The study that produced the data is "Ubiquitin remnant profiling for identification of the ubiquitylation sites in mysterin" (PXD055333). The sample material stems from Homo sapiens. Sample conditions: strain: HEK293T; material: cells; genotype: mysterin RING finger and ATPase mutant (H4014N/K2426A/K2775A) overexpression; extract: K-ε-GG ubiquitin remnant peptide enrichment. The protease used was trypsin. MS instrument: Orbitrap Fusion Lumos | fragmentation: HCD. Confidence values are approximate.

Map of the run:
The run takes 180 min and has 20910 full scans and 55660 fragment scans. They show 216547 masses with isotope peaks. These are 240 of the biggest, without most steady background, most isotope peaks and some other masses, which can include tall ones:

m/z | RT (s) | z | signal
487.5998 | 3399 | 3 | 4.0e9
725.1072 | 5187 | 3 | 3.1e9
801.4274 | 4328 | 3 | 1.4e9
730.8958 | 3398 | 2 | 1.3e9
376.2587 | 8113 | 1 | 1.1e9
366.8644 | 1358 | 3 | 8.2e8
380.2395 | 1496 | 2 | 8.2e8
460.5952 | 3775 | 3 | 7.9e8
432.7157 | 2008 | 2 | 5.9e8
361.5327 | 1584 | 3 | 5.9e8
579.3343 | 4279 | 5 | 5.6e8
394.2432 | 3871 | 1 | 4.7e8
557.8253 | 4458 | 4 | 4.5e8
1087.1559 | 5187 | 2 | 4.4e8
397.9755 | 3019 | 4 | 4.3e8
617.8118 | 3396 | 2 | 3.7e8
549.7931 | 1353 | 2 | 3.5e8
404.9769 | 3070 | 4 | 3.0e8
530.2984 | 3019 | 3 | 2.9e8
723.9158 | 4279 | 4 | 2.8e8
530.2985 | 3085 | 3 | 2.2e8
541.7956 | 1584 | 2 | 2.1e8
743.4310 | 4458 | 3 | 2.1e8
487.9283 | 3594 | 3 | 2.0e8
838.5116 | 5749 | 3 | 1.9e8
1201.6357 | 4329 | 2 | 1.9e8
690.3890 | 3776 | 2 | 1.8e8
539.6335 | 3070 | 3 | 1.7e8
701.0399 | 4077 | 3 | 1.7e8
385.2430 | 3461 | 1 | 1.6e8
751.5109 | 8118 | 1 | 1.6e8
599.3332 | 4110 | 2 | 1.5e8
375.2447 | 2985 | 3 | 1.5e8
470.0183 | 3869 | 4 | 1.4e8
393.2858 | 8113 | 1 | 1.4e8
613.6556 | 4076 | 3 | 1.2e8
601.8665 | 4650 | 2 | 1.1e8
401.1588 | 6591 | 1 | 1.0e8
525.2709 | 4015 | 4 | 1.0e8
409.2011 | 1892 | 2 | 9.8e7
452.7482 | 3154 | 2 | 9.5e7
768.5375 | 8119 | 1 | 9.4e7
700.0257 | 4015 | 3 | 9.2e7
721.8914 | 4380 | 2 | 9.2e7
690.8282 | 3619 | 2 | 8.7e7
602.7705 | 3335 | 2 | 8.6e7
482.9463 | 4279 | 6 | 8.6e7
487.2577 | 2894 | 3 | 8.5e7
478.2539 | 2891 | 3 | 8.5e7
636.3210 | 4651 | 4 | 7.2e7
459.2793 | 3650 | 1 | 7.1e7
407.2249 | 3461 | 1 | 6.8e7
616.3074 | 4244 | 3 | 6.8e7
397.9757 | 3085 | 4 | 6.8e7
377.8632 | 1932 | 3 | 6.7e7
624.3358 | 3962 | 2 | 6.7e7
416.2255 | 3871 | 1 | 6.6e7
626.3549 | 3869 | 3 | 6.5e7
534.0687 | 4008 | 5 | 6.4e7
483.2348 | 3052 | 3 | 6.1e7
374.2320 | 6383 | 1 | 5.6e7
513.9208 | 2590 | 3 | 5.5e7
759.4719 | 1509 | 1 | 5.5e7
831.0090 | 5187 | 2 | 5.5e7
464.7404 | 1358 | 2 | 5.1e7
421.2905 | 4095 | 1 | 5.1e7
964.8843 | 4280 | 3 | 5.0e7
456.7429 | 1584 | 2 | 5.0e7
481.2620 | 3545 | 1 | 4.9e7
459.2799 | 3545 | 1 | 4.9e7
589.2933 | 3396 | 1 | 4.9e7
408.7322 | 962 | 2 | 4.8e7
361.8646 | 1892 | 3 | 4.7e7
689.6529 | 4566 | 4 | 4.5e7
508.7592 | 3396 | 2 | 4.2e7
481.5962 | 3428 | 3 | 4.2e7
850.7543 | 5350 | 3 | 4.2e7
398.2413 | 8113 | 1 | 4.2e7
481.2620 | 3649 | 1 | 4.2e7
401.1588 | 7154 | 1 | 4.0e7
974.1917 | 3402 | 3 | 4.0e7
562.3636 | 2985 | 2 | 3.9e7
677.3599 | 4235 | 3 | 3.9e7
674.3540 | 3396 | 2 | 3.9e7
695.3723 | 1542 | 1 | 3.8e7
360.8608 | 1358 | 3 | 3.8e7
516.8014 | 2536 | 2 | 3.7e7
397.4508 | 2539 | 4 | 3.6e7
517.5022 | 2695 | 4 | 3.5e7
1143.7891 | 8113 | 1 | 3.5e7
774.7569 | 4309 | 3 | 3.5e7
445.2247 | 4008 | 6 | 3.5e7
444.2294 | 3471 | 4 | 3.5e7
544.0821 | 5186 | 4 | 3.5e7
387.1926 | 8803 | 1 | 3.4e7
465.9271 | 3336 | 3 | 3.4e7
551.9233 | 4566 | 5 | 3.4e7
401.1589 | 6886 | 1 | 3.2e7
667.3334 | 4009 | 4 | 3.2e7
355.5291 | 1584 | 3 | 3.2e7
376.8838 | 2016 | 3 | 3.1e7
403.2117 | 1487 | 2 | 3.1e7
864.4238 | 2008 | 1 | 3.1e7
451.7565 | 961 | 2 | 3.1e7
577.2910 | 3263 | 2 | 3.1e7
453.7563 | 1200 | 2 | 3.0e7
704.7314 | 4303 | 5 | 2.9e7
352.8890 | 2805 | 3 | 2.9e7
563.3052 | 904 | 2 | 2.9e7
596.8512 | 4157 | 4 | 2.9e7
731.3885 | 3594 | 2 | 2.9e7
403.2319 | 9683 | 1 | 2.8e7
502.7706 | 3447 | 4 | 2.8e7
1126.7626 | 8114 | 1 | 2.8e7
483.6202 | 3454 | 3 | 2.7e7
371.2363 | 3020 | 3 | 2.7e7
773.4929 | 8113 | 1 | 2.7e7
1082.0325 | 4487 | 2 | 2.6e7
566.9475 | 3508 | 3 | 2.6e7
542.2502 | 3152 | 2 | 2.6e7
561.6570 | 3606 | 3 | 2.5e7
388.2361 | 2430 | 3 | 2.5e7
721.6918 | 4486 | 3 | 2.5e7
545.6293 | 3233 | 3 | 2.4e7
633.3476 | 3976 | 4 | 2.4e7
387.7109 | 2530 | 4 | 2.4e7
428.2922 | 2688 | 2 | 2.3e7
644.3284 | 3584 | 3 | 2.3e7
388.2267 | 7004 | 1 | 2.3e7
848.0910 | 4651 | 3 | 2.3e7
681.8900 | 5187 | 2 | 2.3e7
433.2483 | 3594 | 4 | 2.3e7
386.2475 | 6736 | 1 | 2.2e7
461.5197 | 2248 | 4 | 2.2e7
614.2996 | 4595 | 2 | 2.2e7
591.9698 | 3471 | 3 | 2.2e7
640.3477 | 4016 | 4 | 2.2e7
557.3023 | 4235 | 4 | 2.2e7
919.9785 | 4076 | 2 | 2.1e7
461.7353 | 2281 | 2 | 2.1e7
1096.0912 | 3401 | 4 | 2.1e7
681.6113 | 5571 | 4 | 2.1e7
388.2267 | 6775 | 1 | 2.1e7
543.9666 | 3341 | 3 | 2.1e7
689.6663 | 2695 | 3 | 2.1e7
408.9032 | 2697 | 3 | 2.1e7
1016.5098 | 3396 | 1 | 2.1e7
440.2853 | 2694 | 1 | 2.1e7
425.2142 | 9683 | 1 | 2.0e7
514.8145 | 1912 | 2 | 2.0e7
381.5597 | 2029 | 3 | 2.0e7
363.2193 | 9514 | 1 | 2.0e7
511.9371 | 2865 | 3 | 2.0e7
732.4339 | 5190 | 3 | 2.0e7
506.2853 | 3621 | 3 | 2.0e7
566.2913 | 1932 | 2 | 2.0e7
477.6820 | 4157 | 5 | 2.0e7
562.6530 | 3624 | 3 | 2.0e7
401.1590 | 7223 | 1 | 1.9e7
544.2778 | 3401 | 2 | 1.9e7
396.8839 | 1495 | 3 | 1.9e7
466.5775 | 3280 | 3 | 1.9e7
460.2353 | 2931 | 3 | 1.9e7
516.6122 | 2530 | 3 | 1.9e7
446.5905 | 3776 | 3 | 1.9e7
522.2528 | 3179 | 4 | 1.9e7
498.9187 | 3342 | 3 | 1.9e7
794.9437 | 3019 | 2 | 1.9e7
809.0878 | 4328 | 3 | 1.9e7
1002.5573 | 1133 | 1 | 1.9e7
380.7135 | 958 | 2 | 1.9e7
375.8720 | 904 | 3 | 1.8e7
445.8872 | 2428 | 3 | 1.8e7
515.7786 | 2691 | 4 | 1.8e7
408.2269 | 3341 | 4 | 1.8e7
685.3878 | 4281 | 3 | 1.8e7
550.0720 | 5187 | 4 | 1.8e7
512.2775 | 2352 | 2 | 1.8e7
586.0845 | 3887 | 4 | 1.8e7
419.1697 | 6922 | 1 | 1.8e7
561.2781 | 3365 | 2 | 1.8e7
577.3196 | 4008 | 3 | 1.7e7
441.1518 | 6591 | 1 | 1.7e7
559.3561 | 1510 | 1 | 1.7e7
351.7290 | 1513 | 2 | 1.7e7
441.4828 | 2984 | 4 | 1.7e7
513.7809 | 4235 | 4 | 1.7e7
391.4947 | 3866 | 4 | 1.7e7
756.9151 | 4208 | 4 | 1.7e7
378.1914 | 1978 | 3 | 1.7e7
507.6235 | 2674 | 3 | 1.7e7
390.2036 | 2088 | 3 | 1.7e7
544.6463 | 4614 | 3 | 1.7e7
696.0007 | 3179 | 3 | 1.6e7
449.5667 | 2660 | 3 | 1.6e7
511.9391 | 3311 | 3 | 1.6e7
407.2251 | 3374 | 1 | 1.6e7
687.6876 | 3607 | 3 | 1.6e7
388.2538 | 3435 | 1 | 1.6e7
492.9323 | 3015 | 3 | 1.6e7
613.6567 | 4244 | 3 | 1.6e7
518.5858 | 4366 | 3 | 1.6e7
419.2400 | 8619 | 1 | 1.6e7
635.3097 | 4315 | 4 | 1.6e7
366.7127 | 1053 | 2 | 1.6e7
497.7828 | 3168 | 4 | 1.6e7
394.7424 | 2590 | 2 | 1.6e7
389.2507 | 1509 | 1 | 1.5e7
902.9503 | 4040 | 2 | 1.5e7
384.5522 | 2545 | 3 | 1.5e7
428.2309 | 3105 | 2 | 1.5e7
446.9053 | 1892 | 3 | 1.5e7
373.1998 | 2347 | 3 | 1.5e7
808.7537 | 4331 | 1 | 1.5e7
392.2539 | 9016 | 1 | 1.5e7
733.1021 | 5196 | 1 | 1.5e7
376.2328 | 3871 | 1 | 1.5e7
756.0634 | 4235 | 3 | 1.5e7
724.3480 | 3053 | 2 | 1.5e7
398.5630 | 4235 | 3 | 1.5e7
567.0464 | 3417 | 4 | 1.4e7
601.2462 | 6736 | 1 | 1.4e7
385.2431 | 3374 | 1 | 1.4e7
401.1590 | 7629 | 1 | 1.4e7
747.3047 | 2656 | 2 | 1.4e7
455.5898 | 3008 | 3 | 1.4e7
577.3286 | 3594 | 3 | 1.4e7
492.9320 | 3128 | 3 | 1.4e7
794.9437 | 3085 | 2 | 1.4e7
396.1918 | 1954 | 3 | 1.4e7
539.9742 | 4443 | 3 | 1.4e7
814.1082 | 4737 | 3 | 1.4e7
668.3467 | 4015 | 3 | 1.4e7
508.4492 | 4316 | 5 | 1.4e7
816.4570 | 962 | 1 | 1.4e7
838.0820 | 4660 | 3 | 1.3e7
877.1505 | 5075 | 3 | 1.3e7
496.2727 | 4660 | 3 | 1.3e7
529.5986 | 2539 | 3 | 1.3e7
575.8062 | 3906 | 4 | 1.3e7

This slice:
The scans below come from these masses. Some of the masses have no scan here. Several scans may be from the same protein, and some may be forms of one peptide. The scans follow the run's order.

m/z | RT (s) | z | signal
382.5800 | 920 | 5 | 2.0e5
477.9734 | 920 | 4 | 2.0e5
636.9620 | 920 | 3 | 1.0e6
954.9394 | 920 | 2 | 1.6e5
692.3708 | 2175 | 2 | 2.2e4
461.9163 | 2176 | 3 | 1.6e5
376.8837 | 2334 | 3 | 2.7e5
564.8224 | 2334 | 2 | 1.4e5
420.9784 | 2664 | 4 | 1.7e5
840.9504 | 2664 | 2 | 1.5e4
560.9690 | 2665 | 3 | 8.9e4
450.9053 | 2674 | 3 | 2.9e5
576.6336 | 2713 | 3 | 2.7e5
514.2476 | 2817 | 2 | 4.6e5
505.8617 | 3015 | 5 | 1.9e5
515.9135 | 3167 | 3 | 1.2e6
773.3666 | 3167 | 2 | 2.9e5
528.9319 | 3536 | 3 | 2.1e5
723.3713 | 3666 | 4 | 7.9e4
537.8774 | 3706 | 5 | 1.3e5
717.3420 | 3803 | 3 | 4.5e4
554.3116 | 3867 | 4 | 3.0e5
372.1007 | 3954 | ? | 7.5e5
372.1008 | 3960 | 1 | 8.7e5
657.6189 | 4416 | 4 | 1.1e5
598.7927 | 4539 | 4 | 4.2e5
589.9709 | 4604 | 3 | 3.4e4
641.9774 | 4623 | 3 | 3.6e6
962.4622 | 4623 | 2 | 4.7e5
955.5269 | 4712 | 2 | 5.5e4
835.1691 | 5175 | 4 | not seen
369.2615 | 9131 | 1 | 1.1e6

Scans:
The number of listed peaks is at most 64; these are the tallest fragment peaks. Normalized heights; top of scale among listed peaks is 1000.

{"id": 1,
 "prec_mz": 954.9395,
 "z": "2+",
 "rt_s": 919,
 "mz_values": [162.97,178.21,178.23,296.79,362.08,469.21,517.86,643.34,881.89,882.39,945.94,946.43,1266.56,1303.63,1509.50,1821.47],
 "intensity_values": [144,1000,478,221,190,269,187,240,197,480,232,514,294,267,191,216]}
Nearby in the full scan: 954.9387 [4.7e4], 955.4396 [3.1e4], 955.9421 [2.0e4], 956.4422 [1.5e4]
Proposed sequence: GHHHHHHEAADSSHGKK - 90%
Fragment annotation: 469.21 = b4+, 643.34 = y6+, 881.89 = b16++, 945.94 = parent-H2O++, 946.43 = parent-NH3++, 1303.63 = y12+

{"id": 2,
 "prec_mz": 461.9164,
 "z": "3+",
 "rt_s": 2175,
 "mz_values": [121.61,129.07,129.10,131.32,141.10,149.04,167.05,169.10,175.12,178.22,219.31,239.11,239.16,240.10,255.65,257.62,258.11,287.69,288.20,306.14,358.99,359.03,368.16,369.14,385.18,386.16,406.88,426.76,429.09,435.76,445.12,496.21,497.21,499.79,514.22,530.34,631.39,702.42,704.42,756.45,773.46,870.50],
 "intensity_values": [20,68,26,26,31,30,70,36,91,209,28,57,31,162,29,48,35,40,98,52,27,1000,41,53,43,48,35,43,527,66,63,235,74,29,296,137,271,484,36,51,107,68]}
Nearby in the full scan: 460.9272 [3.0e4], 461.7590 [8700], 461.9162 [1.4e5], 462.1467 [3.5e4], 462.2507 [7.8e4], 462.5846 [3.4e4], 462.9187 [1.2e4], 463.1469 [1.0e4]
Proposed sequence: QQEQPAATK(gg)IR - 99%
Fragment annotation: 141.10 = internal PA-CO, 169.10 = internal PA, 175.12 = y1+, 239.11 = b2-H2O+, 240.10 = b2-NH3+, 258.11 = internal QE, 288.20 = y2+, 368.16 = b3-H2O+, 369.14 = b3-NH3+, 386.16 = b3+, 426.76 = y7-H2O++, 435.76 = y7++, 496.21 = b4-H2O+, 499.79 = y8++, 514.22 = b4+, 530.34 = y3+, 631.39 = y4+, 702.42 = y5+, 773.46 = y6+, 870.50 = y7+

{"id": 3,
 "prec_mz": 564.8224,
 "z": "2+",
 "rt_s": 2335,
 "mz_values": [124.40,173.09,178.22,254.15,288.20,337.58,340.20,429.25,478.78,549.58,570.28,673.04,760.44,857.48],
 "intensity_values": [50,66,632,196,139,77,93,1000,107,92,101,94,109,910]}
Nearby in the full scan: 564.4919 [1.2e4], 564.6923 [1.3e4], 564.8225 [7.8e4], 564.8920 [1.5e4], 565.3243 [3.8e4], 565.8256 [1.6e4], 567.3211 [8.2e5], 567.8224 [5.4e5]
Proposed sequence: ATVPK(gg)TEIR - 99%
Fragment annotation: 173.09 = b2+, 254.15 = b3-H2O+, 288.20 = y2+, 340.20 = internal PK(gg), 429.25 = y6++, 478.78 = y7++, 760.44 = y5+, 857.48 = y6+

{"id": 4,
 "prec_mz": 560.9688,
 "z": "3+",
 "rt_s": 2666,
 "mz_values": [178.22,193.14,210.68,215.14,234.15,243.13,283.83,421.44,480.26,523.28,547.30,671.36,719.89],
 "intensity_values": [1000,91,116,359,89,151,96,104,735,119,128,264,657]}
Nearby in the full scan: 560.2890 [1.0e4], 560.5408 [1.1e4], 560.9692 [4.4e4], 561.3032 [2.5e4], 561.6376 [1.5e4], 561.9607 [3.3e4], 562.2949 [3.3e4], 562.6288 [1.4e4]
Proposed sequence: LEPSNK(gg)TIHAELSK - 90%
Fragment annotation: 215.14 = a2+, 234.15 = y2+, 243.13 = b2+, 480.26 = y12+++, 523.28 = y13+++, 547.30 = y5+, 671.36 = y11++, 719.89 = y12++

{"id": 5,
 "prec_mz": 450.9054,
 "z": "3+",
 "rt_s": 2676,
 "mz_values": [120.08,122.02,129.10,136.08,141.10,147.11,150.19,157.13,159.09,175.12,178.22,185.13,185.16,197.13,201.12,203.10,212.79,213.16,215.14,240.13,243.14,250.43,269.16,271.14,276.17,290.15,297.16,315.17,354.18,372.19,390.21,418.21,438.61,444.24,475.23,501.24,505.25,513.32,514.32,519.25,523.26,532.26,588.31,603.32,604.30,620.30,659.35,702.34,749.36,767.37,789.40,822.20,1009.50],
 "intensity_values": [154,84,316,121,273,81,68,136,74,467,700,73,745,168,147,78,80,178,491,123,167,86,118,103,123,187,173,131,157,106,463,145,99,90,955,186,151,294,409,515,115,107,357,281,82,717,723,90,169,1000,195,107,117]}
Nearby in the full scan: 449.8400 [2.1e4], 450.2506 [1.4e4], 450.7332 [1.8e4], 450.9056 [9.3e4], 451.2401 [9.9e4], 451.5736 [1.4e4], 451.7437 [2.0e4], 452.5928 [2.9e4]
Proposed sequence: VIEK(gg)FTENTR - 99%
Fragment annotation: 120.08 = F immonium, 175.12 = y1+, 185.16 = a2+, 213.16 = b2+, 276.17 = y2+, 390.21 = y3+, 501.24 = y4-H2O+, 505.25 = y7++, 519.25 = y4+, 620.30 = y5+, 749.36 = y6-H2O+, 767.37 = y6+, 1009.50 = y7+

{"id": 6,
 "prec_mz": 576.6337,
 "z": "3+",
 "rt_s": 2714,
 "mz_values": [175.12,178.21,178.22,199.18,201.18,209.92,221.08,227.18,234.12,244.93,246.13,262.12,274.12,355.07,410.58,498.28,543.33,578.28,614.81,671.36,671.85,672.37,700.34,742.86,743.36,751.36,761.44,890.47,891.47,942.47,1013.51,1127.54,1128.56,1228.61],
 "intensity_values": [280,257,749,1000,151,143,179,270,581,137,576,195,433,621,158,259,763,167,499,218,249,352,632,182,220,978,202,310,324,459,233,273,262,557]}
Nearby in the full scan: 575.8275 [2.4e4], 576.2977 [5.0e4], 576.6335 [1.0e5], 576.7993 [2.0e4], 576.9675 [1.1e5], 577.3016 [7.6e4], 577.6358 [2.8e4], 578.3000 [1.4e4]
Proposed sequence: IIC(cam)ITNAK(gg)SDSHVR - 99%
Fragment annotation: 175.12 = y1+, 199.18 = a2+, 227.18 = b2+, 246.13 = internal IC(cam)-CO, 274.12 = internal IC(cam), 498.28 = y4+, 614.81 = y10++, 671.36 = y11++, 700.34 = y6+, 742.86 = y12-NH3++, 743.36 = y12-NH3++ isotope, 751.36 = y12++, 942.47 = y7+, 1013.51 = y8+, 1127.54 = y9+, 1228.61 = y10+

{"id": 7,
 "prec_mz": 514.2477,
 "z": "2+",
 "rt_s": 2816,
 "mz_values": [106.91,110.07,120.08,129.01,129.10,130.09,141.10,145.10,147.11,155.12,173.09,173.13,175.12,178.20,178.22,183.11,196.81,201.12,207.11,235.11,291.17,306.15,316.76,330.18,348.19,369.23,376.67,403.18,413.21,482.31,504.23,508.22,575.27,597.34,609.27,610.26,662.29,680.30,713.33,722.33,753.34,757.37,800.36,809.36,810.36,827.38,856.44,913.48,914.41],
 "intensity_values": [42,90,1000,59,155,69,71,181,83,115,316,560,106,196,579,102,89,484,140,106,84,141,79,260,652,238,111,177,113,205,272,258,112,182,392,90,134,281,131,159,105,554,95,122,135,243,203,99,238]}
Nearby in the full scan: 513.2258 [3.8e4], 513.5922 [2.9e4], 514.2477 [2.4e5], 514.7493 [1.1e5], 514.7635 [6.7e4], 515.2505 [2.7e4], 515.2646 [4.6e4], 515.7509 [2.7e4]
Proposed sequence: LSFATC(cam)K(gg)S - 99%
Fragment annotation: 120.08 = F immonium, 145.10 = internal AT-CO, 173.09 = internal AT, 173.13 = a2+, 183.11 = b2-H2O+, 201.12 = b2+, 207.11 = internal SF-CO, 235.11 = internal SF, 306.15 = internal SFA, 330.18 = b3-H2O+, 348.19 = b3+, 403.18 = internal C(cam)K(gg), 504.23 = internal TC(cam)K(gg), 508.22 = y3+, 609.27 = y4+, 662.29 = b6-H2O+, 680.30 = b6+, 809.36 = y6-H2O+, 810.36 = y6-NH3+, 827.38 = y6+, 914.41 = y7+

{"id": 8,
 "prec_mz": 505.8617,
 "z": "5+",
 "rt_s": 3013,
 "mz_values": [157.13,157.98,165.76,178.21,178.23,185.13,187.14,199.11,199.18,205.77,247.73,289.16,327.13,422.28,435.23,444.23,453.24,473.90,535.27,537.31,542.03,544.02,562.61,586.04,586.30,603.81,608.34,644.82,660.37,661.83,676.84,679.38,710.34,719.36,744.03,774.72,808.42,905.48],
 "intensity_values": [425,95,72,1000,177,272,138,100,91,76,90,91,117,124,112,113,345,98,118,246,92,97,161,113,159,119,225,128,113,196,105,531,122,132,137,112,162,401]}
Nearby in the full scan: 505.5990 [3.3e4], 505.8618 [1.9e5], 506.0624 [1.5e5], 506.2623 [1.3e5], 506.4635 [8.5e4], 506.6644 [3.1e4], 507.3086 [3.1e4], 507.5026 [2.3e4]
Proposed sequence: LALK(gg)YHPDKNPDNPEAADKFK - 60% / LALKYHPDK(gg)NPDNPEAADKFK - 30%
Fragment annotation, assuming the first: 157.13 = a2+, 185.13 = b2+, 422.28 = y3+, 444.23 = y8-H2O++, 453.24 = y8++, 537.31 = y4+, 562.61 = y15+++, 608.34 = y5+, 679.38 = y6+, 808.42 = y7+, 905.48 = y8+

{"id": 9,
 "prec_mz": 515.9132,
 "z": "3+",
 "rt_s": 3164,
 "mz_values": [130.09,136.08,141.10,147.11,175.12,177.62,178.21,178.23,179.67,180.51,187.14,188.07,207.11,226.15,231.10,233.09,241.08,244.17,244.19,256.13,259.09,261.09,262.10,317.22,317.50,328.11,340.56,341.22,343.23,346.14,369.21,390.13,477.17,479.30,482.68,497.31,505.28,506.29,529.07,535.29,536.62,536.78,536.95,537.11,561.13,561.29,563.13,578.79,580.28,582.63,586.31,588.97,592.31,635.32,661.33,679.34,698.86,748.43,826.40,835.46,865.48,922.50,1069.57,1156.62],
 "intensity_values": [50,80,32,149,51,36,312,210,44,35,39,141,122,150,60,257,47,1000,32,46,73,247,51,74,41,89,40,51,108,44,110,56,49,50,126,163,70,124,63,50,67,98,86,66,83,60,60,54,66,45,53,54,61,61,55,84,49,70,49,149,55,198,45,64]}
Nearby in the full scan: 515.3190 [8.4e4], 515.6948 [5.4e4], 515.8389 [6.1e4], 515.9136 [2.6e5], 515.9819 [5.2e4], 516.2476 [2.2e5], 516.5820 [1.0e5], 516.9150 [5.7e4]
Proposed sequence: MEESFSSK(gg)YVPK - 99%
Fragment annotation: 130.09 = y1-NH3+, 136.08 = Y immonium, 147.11 = y1+, 226.15 = y2-H2O+, 231.10 = internal EE-CO, 233.09 = a2+, 241.08 = internal EE-H2O, 244.17 = y2+, 259.09 = internal EE, 261.09 = b2+, 343.23 = y3+, 390.13 = b3+, 477.17 = b4+, 505.28 = internal K(gg)YV, 506.29 = y4+, 535.29 = y8++, 578.79 = y9++, 592.31 = internal SK(gg)YV, 748.43 = y5+, 835.46 = y6+, 922.50 = y7+, 1069.57 = y8+, 1156.62 = y9+

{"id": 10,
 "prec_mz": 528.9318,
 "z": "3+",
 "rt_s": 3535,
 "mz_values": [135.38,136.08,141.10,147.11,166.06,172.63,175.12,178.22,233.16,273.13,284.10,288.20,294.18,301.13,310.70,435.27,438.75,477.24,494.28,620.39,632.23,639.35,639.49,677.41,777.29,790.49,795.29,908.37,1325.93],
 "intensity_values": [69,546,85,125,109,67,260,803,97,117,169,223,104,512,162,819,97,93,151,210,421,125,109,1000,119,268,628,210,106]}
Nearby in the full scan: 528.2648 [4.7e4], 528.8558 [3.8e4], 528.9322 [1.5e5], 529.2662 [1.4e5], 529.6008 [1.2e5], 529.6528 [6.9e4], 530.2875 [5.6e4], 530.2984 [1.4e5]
Proposed sequence: YHSDEYIK(gg)FLR - 99%
Fragment annotation: 136.08 = Y immonium, 175.12 = y1+, 273.13 = a2+, 288.20 = y2+, 301.13 = b2+, 435.27 = y3+, 632.23 = b5+, 677.41 = y4+, 777.29 = b6-H2O+, 790.49 = y5+, 795.29 = b6+

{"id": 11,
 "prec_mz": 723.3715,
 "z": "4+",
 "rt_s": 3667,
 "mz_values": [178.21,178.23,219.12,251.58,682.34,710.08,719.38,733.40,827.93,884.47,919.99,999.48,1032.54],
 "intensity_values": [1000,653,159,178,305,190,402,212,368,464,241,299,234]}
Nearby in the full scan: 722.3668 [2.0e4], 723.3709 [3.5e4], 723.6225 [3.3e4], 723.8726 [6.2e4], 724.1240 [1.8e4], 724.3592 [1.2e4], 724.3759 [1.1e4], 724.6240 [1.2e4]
Proposed sequence: MSHGVGLQQNALK(gg)SSPHASLGGFPVEK - 55%
Fragment annotation: 682.34 = b7+, 827.93 = y15++, 884.47 = y16++, 919.99 = y17++, 1032.54 = y19-NH3++

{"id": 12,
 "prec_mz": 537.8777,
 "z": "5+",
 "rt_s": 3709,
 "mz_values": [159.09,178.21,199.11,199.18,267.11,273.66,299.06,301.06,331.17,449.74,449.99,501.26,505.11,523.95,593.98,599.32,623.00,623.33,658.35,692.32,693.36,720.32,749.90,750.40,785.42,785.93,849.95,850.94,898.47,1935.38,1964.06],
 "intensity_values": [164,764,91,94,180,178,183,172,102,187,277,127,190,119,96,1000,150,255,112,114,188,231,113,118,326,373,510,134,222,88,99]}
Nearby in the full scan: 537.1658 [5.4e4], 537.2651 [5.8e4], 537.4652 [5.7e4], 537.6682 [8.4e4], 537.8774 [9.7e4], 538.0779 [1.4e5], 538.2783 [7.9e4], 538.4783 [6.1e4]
Proposed sequence: MYAPAWVAPEALQK(gg)KPEDTNRR - 45% / MYAPAWVAPEALQKK(gg)PEDTNRR - 45%
Fragment annotation, assuming the first: 159.09 = W immonium, 267.11 = a2+, 273.66 = y4++, 331.17 = y5++, 523.95 = y12+++, 599.32 = y14+++, 623.00 = y15+++, 623.33 = y15+++ isotope, 692.32 = a6+, 693.36 = y10++, 720.32 = b6+, 749.90 = y11++, 750.40 = y11++ isotope, 785.42 = y12++, 785.93 = y12++ isotope, 849.95 = y13++, 898.47 = y14++

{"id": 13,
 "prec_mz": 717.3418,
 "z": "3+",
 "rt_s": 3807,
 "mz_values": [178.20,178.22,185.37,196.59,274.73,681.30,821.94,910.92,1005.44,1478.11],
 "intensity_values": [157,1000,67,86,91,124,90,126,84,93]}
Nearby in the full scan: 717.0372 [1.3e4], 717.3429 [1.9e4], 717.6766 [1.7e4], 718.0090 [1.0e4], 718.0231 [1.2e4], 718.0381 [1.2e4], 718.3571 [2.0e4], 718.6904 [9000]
Proposed sequence: SK(gg)TTNTWVLHMDGENFR - 60%
Fragment annotation: 910.92 = y15++, 1005.44 = y8+

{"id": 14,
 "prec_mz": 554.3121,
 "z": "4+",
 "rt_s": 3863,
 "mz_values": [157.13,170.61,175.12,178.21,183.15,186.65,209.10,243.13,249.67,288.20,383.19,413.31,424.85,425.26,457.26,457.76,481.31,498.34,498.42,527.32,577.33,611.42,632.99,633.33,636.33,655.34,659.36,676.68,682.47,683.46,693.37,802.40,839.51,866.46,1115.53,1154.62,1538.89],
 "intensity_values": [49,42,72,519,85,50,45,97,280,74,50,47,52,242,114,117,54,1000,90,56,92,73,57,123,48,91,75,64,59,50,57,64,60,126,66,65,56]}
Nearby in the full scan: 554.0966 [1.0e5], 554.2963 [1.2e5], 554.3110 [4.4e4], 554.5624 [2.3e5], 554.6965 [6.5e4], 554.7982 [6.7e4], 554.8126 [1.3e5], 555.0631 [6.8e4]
Proposed sequence: K(gg)GKVLAQQGEYSEAIPILR - 50% / KGK(gg)VLAQQGEYSEAIPILR - 40%
Fragment annotation, assuming the first: 175.12 = y1+, 249.67 = y4++, 288.20 = y2+, 481.31 = y4-NH3+, 498.34 = y4+, 527.32 = b4+, 577.33 = b10++, 611.42 = y5+, 682.47 = y6+, 693.37 = b12-H2O++, 802.40 = b14++, 839.51 = b7+

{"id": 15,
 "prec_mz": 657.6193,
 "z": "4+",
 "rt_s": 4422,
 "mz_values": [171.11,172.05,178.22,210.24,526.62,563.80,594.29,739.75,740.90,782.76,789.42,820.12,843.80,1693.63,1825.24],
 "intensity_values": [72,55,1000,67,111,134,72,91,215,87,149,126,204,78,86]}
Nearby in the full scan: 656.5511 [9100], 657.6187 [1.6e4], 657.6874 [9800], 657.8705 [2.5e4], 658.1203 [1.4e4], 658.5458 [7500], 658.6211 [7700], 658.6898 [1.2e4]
Proposed sequence: VALEGLRPTIPPGISPHVC(cam)K(gg)LMK - 55% / VALEGLRPTIPPGISPHVC(cam)KLMK(gg) - 5%
Fragment annotation, assuming the first: 171.11 = b2+, 526.62 = y13+++, 563.80 = y8++, 740.90 = y12++, 789.42 = y13++

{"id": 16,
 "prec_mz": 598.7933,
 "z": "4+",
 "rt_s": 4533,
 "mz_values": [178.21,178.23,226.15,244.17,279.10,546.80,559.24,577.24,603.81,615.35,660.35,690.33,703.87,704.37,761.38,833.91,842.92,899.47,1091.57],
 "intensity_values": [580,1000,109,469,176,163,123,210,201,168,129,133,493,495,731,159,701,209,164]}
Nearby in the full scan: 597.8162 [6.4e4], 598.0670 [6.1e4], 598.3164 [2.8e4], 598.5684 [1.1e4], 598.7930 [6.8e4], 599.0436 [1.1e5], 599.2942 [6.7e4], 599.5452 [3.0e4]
Proposed sequence: TTGFGMIYDSLDYAK(gg)KNEPK - 80% / TTGFGMIYDSLDYAKK(gg)NEPK - 10%
Fragment annotation, assuming the first: 226.15 = y2-H2O+, 244.17 = y2+, 279.10 = internal YD, 577.24 = b6-H2O+, 603.81 = y9++, 615.35 = y5+, 660.35 = y10++, 690.33 = b7-H2O+, 703.87 = y11++, 704.37 = y11++ isotope, 761.38 = y12++, 833.91 = y13-H2O++, 842.92 = y13++

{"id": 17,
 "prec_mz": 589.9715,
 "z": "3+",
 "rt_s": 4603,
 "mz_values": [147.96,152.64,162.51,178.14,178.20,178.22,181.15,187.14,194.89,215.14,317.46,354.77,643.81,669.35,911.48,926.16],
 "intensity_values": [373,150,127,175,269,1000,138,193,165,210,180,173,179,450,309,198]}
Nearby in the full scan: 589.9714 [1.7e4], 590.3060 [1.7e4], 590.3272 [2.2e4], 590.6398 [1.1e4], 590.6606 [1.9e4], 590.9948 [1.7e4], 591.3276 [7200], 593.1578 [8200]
Proposed sequence: LTAEAEELK(gg)PFFMK - 60%
Fragment annotation: 187.14 = a2+, 215.14 = b2+, 669.35 = y5+, 911.48 = y6+

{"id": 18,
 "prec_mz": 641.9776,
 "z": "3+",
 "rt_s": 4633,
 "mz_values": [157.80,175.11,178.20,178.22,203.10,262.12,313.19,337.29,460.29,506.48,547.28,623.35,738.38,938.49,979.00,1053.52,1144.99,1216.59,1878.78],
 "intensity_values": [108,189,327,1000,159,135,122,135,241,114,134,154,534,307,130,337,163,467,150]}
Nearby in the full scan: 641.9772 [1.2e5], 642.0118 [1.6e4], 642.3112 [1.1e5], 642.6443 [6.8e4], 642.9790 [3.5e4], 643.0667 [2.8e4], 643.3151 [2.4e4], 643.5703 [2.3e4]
Proposed sequence: TTGFGMIYDSLDYAK(gg)K - 85%
Fragment annotation: 175.11 = a2+, 203.10 = b2+, 262.12 = internal GFG, 460.29 = y3+, 623.35 = y4+, 738.38 = y5+, 938.49 = y7+, 1053.52 = y8+, 1216.59 = y9+

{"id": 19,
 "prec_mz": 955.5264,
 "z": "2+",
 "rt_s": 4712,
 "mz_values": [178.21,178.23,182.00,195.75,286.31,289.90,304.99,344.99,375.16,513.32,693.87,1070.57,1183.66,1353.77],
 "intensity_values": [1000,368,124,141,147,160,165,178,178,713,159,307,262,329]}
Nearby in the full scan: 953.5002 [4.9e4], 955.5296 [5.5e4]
Proposed sequence: WAGK(gg)GLLGC(cam)NIIPLQR - 90%
Fragment annotation: 513.32 = y4+, 1070.57 = y9+, 1183.66 = y10+, 1353.77 = y12+

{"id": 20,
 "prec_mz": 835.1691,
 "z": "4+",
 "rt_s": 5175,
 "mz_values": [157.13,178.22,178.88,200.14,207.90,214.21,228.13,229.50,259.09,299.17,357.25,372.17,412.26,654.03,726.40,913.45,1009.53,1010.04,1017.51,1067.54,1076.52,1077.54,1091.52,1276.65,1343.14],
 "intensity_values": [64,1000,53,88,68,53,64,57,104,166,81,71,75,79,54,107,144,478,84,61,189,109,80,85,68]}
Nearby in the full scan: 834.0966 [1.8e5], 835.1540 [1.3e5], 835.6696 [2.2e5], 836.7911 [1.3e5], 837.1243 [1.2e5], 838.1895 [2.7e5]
Proposed sequence: ALNILQSTNMAFGK(gg)VTEETVYTC(cam)TGHPLK - 90%
Fragment annotation: 157.13 = a2+, 299.17 = b3+, 357.25 = y3+, 412.26 = b4+, 913.45 = y8+, 1017.51 = y17++, 1076.52 = y9+, 1276.65 = y11+, 1343.14 = y23++

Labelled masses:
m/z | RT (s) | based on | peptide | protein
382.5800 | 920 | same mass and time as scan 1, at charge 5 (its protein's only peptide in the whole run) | GHHHHHHEAADSSHGKK | RBM15B (rests on one peptide)
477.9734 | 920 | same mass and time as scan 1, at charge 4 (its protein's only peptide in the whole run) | GHHHHHHEAADSSHGKK | RBM15B (rests on one peptide)
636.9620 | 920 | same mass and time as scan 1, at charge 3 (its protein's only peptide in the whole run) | GHHHHHHEAADSSHGKK | RBM15B (rests on one peptide)
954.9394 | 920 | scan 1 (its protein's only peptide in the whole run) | GHHHHHHEAADSSHGKK | RBM15B (rests on one peptide)
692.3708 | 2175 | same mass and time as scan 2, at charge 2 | QQEQPAATK(gg)IR | RFC5
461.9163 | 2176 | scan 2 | QQEQPAATK(gg)IR | RFC5
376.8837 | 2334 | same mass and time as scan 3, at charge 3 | ATVPK(gg)TEIR | RPS24
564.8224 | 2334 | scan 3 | ATVPK(gg)TEIR | RPS24
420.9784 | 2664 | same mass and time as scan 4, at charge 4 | LEPSNK(gg)TIHAELSK | FKBP8
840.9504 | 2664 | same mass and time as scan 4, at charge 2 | LEPSNK(gg)TIHAELSK | FKBP8
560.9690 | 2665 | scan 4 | LEPSNK(gg)TIHAELSK | FKBP8
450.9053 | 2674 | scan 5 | VIEK(gg)FTENTR | RFC5
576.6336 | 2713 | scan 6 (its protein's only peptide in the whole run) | IIC(cam)ITNAK(gg)SDSHVR | INTS13 (rests on one peptide)
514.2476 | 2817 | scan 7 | LSFATC(cam)K(gg)S | MIS18A
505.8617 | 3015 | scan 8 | LALK(gg)YHPDKNPDNPEAADKFK (site uncertain) | DNAJC5
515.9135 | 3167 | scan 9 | MEESFSSK(gg)YVPK | TMPO
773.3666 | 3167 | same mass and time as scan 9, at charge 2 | MEESFSSK(gg)YVPK | TMPO
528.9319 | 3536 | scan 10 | YHSDEYIK(gg)FLR | HDAC2
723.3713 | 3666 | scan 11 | MSHGVGLQQNALK(gg)SSPHASLGGFPVEK (uncertain) | HOXD13, if the peptide is right
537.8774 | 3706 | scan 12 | MYAPAWVAPEALQK(gg)KPEDTNRR (site uncertain) | ILK
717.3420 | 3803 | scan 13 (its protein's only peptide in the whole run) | SK(gg)TTNTWVLHMDGENFR (uncertain) | FAIM, if the peptide is right (rests on one peptide)
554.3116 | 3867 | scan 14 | K(gg)GKVLAQQGEYSEAIPILR (site uncertain) | FKBP8
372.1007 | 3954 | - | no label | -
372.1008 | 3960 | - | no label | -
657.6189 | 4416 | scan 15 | VALEGLRPTIPPGISPHVC(cam)K(gg)LMK (uncertain) | ILK, if the peptide is right
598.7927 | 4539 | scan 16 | TTGFGMIYDSLDYAK(gg)KNEPK (site uncertain) | RPS24
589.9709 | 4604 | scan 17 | LTAEAEELK(gg)PFFMK (uncertain) | SOAT1, if the peptide is right
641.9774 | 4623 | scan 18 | TTGFGMIYDSLDYAK(gg)K | RPS24
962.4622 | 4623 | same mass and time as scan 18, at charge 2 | TTGFGMIYDSLDYAK(gg)K | RPS24
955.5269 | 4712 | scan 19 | WAGK(gg)GLLGC(cam)NIIPLQR | PSMD9
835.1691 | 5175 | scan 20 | ALNILQSTNMAFGK(gg)VTEETVYTC(cam)TGHPLK | RFC5
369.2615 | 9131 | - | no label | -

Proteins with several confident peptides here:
- Scans 2, 5 and 20: 3 peptides of Replication factor C subunit 5 (RFC5, P40937). These scans cover residues 8-18, 141-150 and 216-244 of its 340 residues.
- Scans 3, 16 and 18: 3 peptides of Small ribosomal subunit protein eS24 (RPS24, P62847). These scans cover residues 33-41 and 69-88 of its 133 residues.
- Scans 4 and 14: 2 peptides of Peptidyl-prolyl cis-trans isomerase FKBP8 (FKBP8, Q14318). These scans cover residues 312-330 and 335-348 of its 412 residues.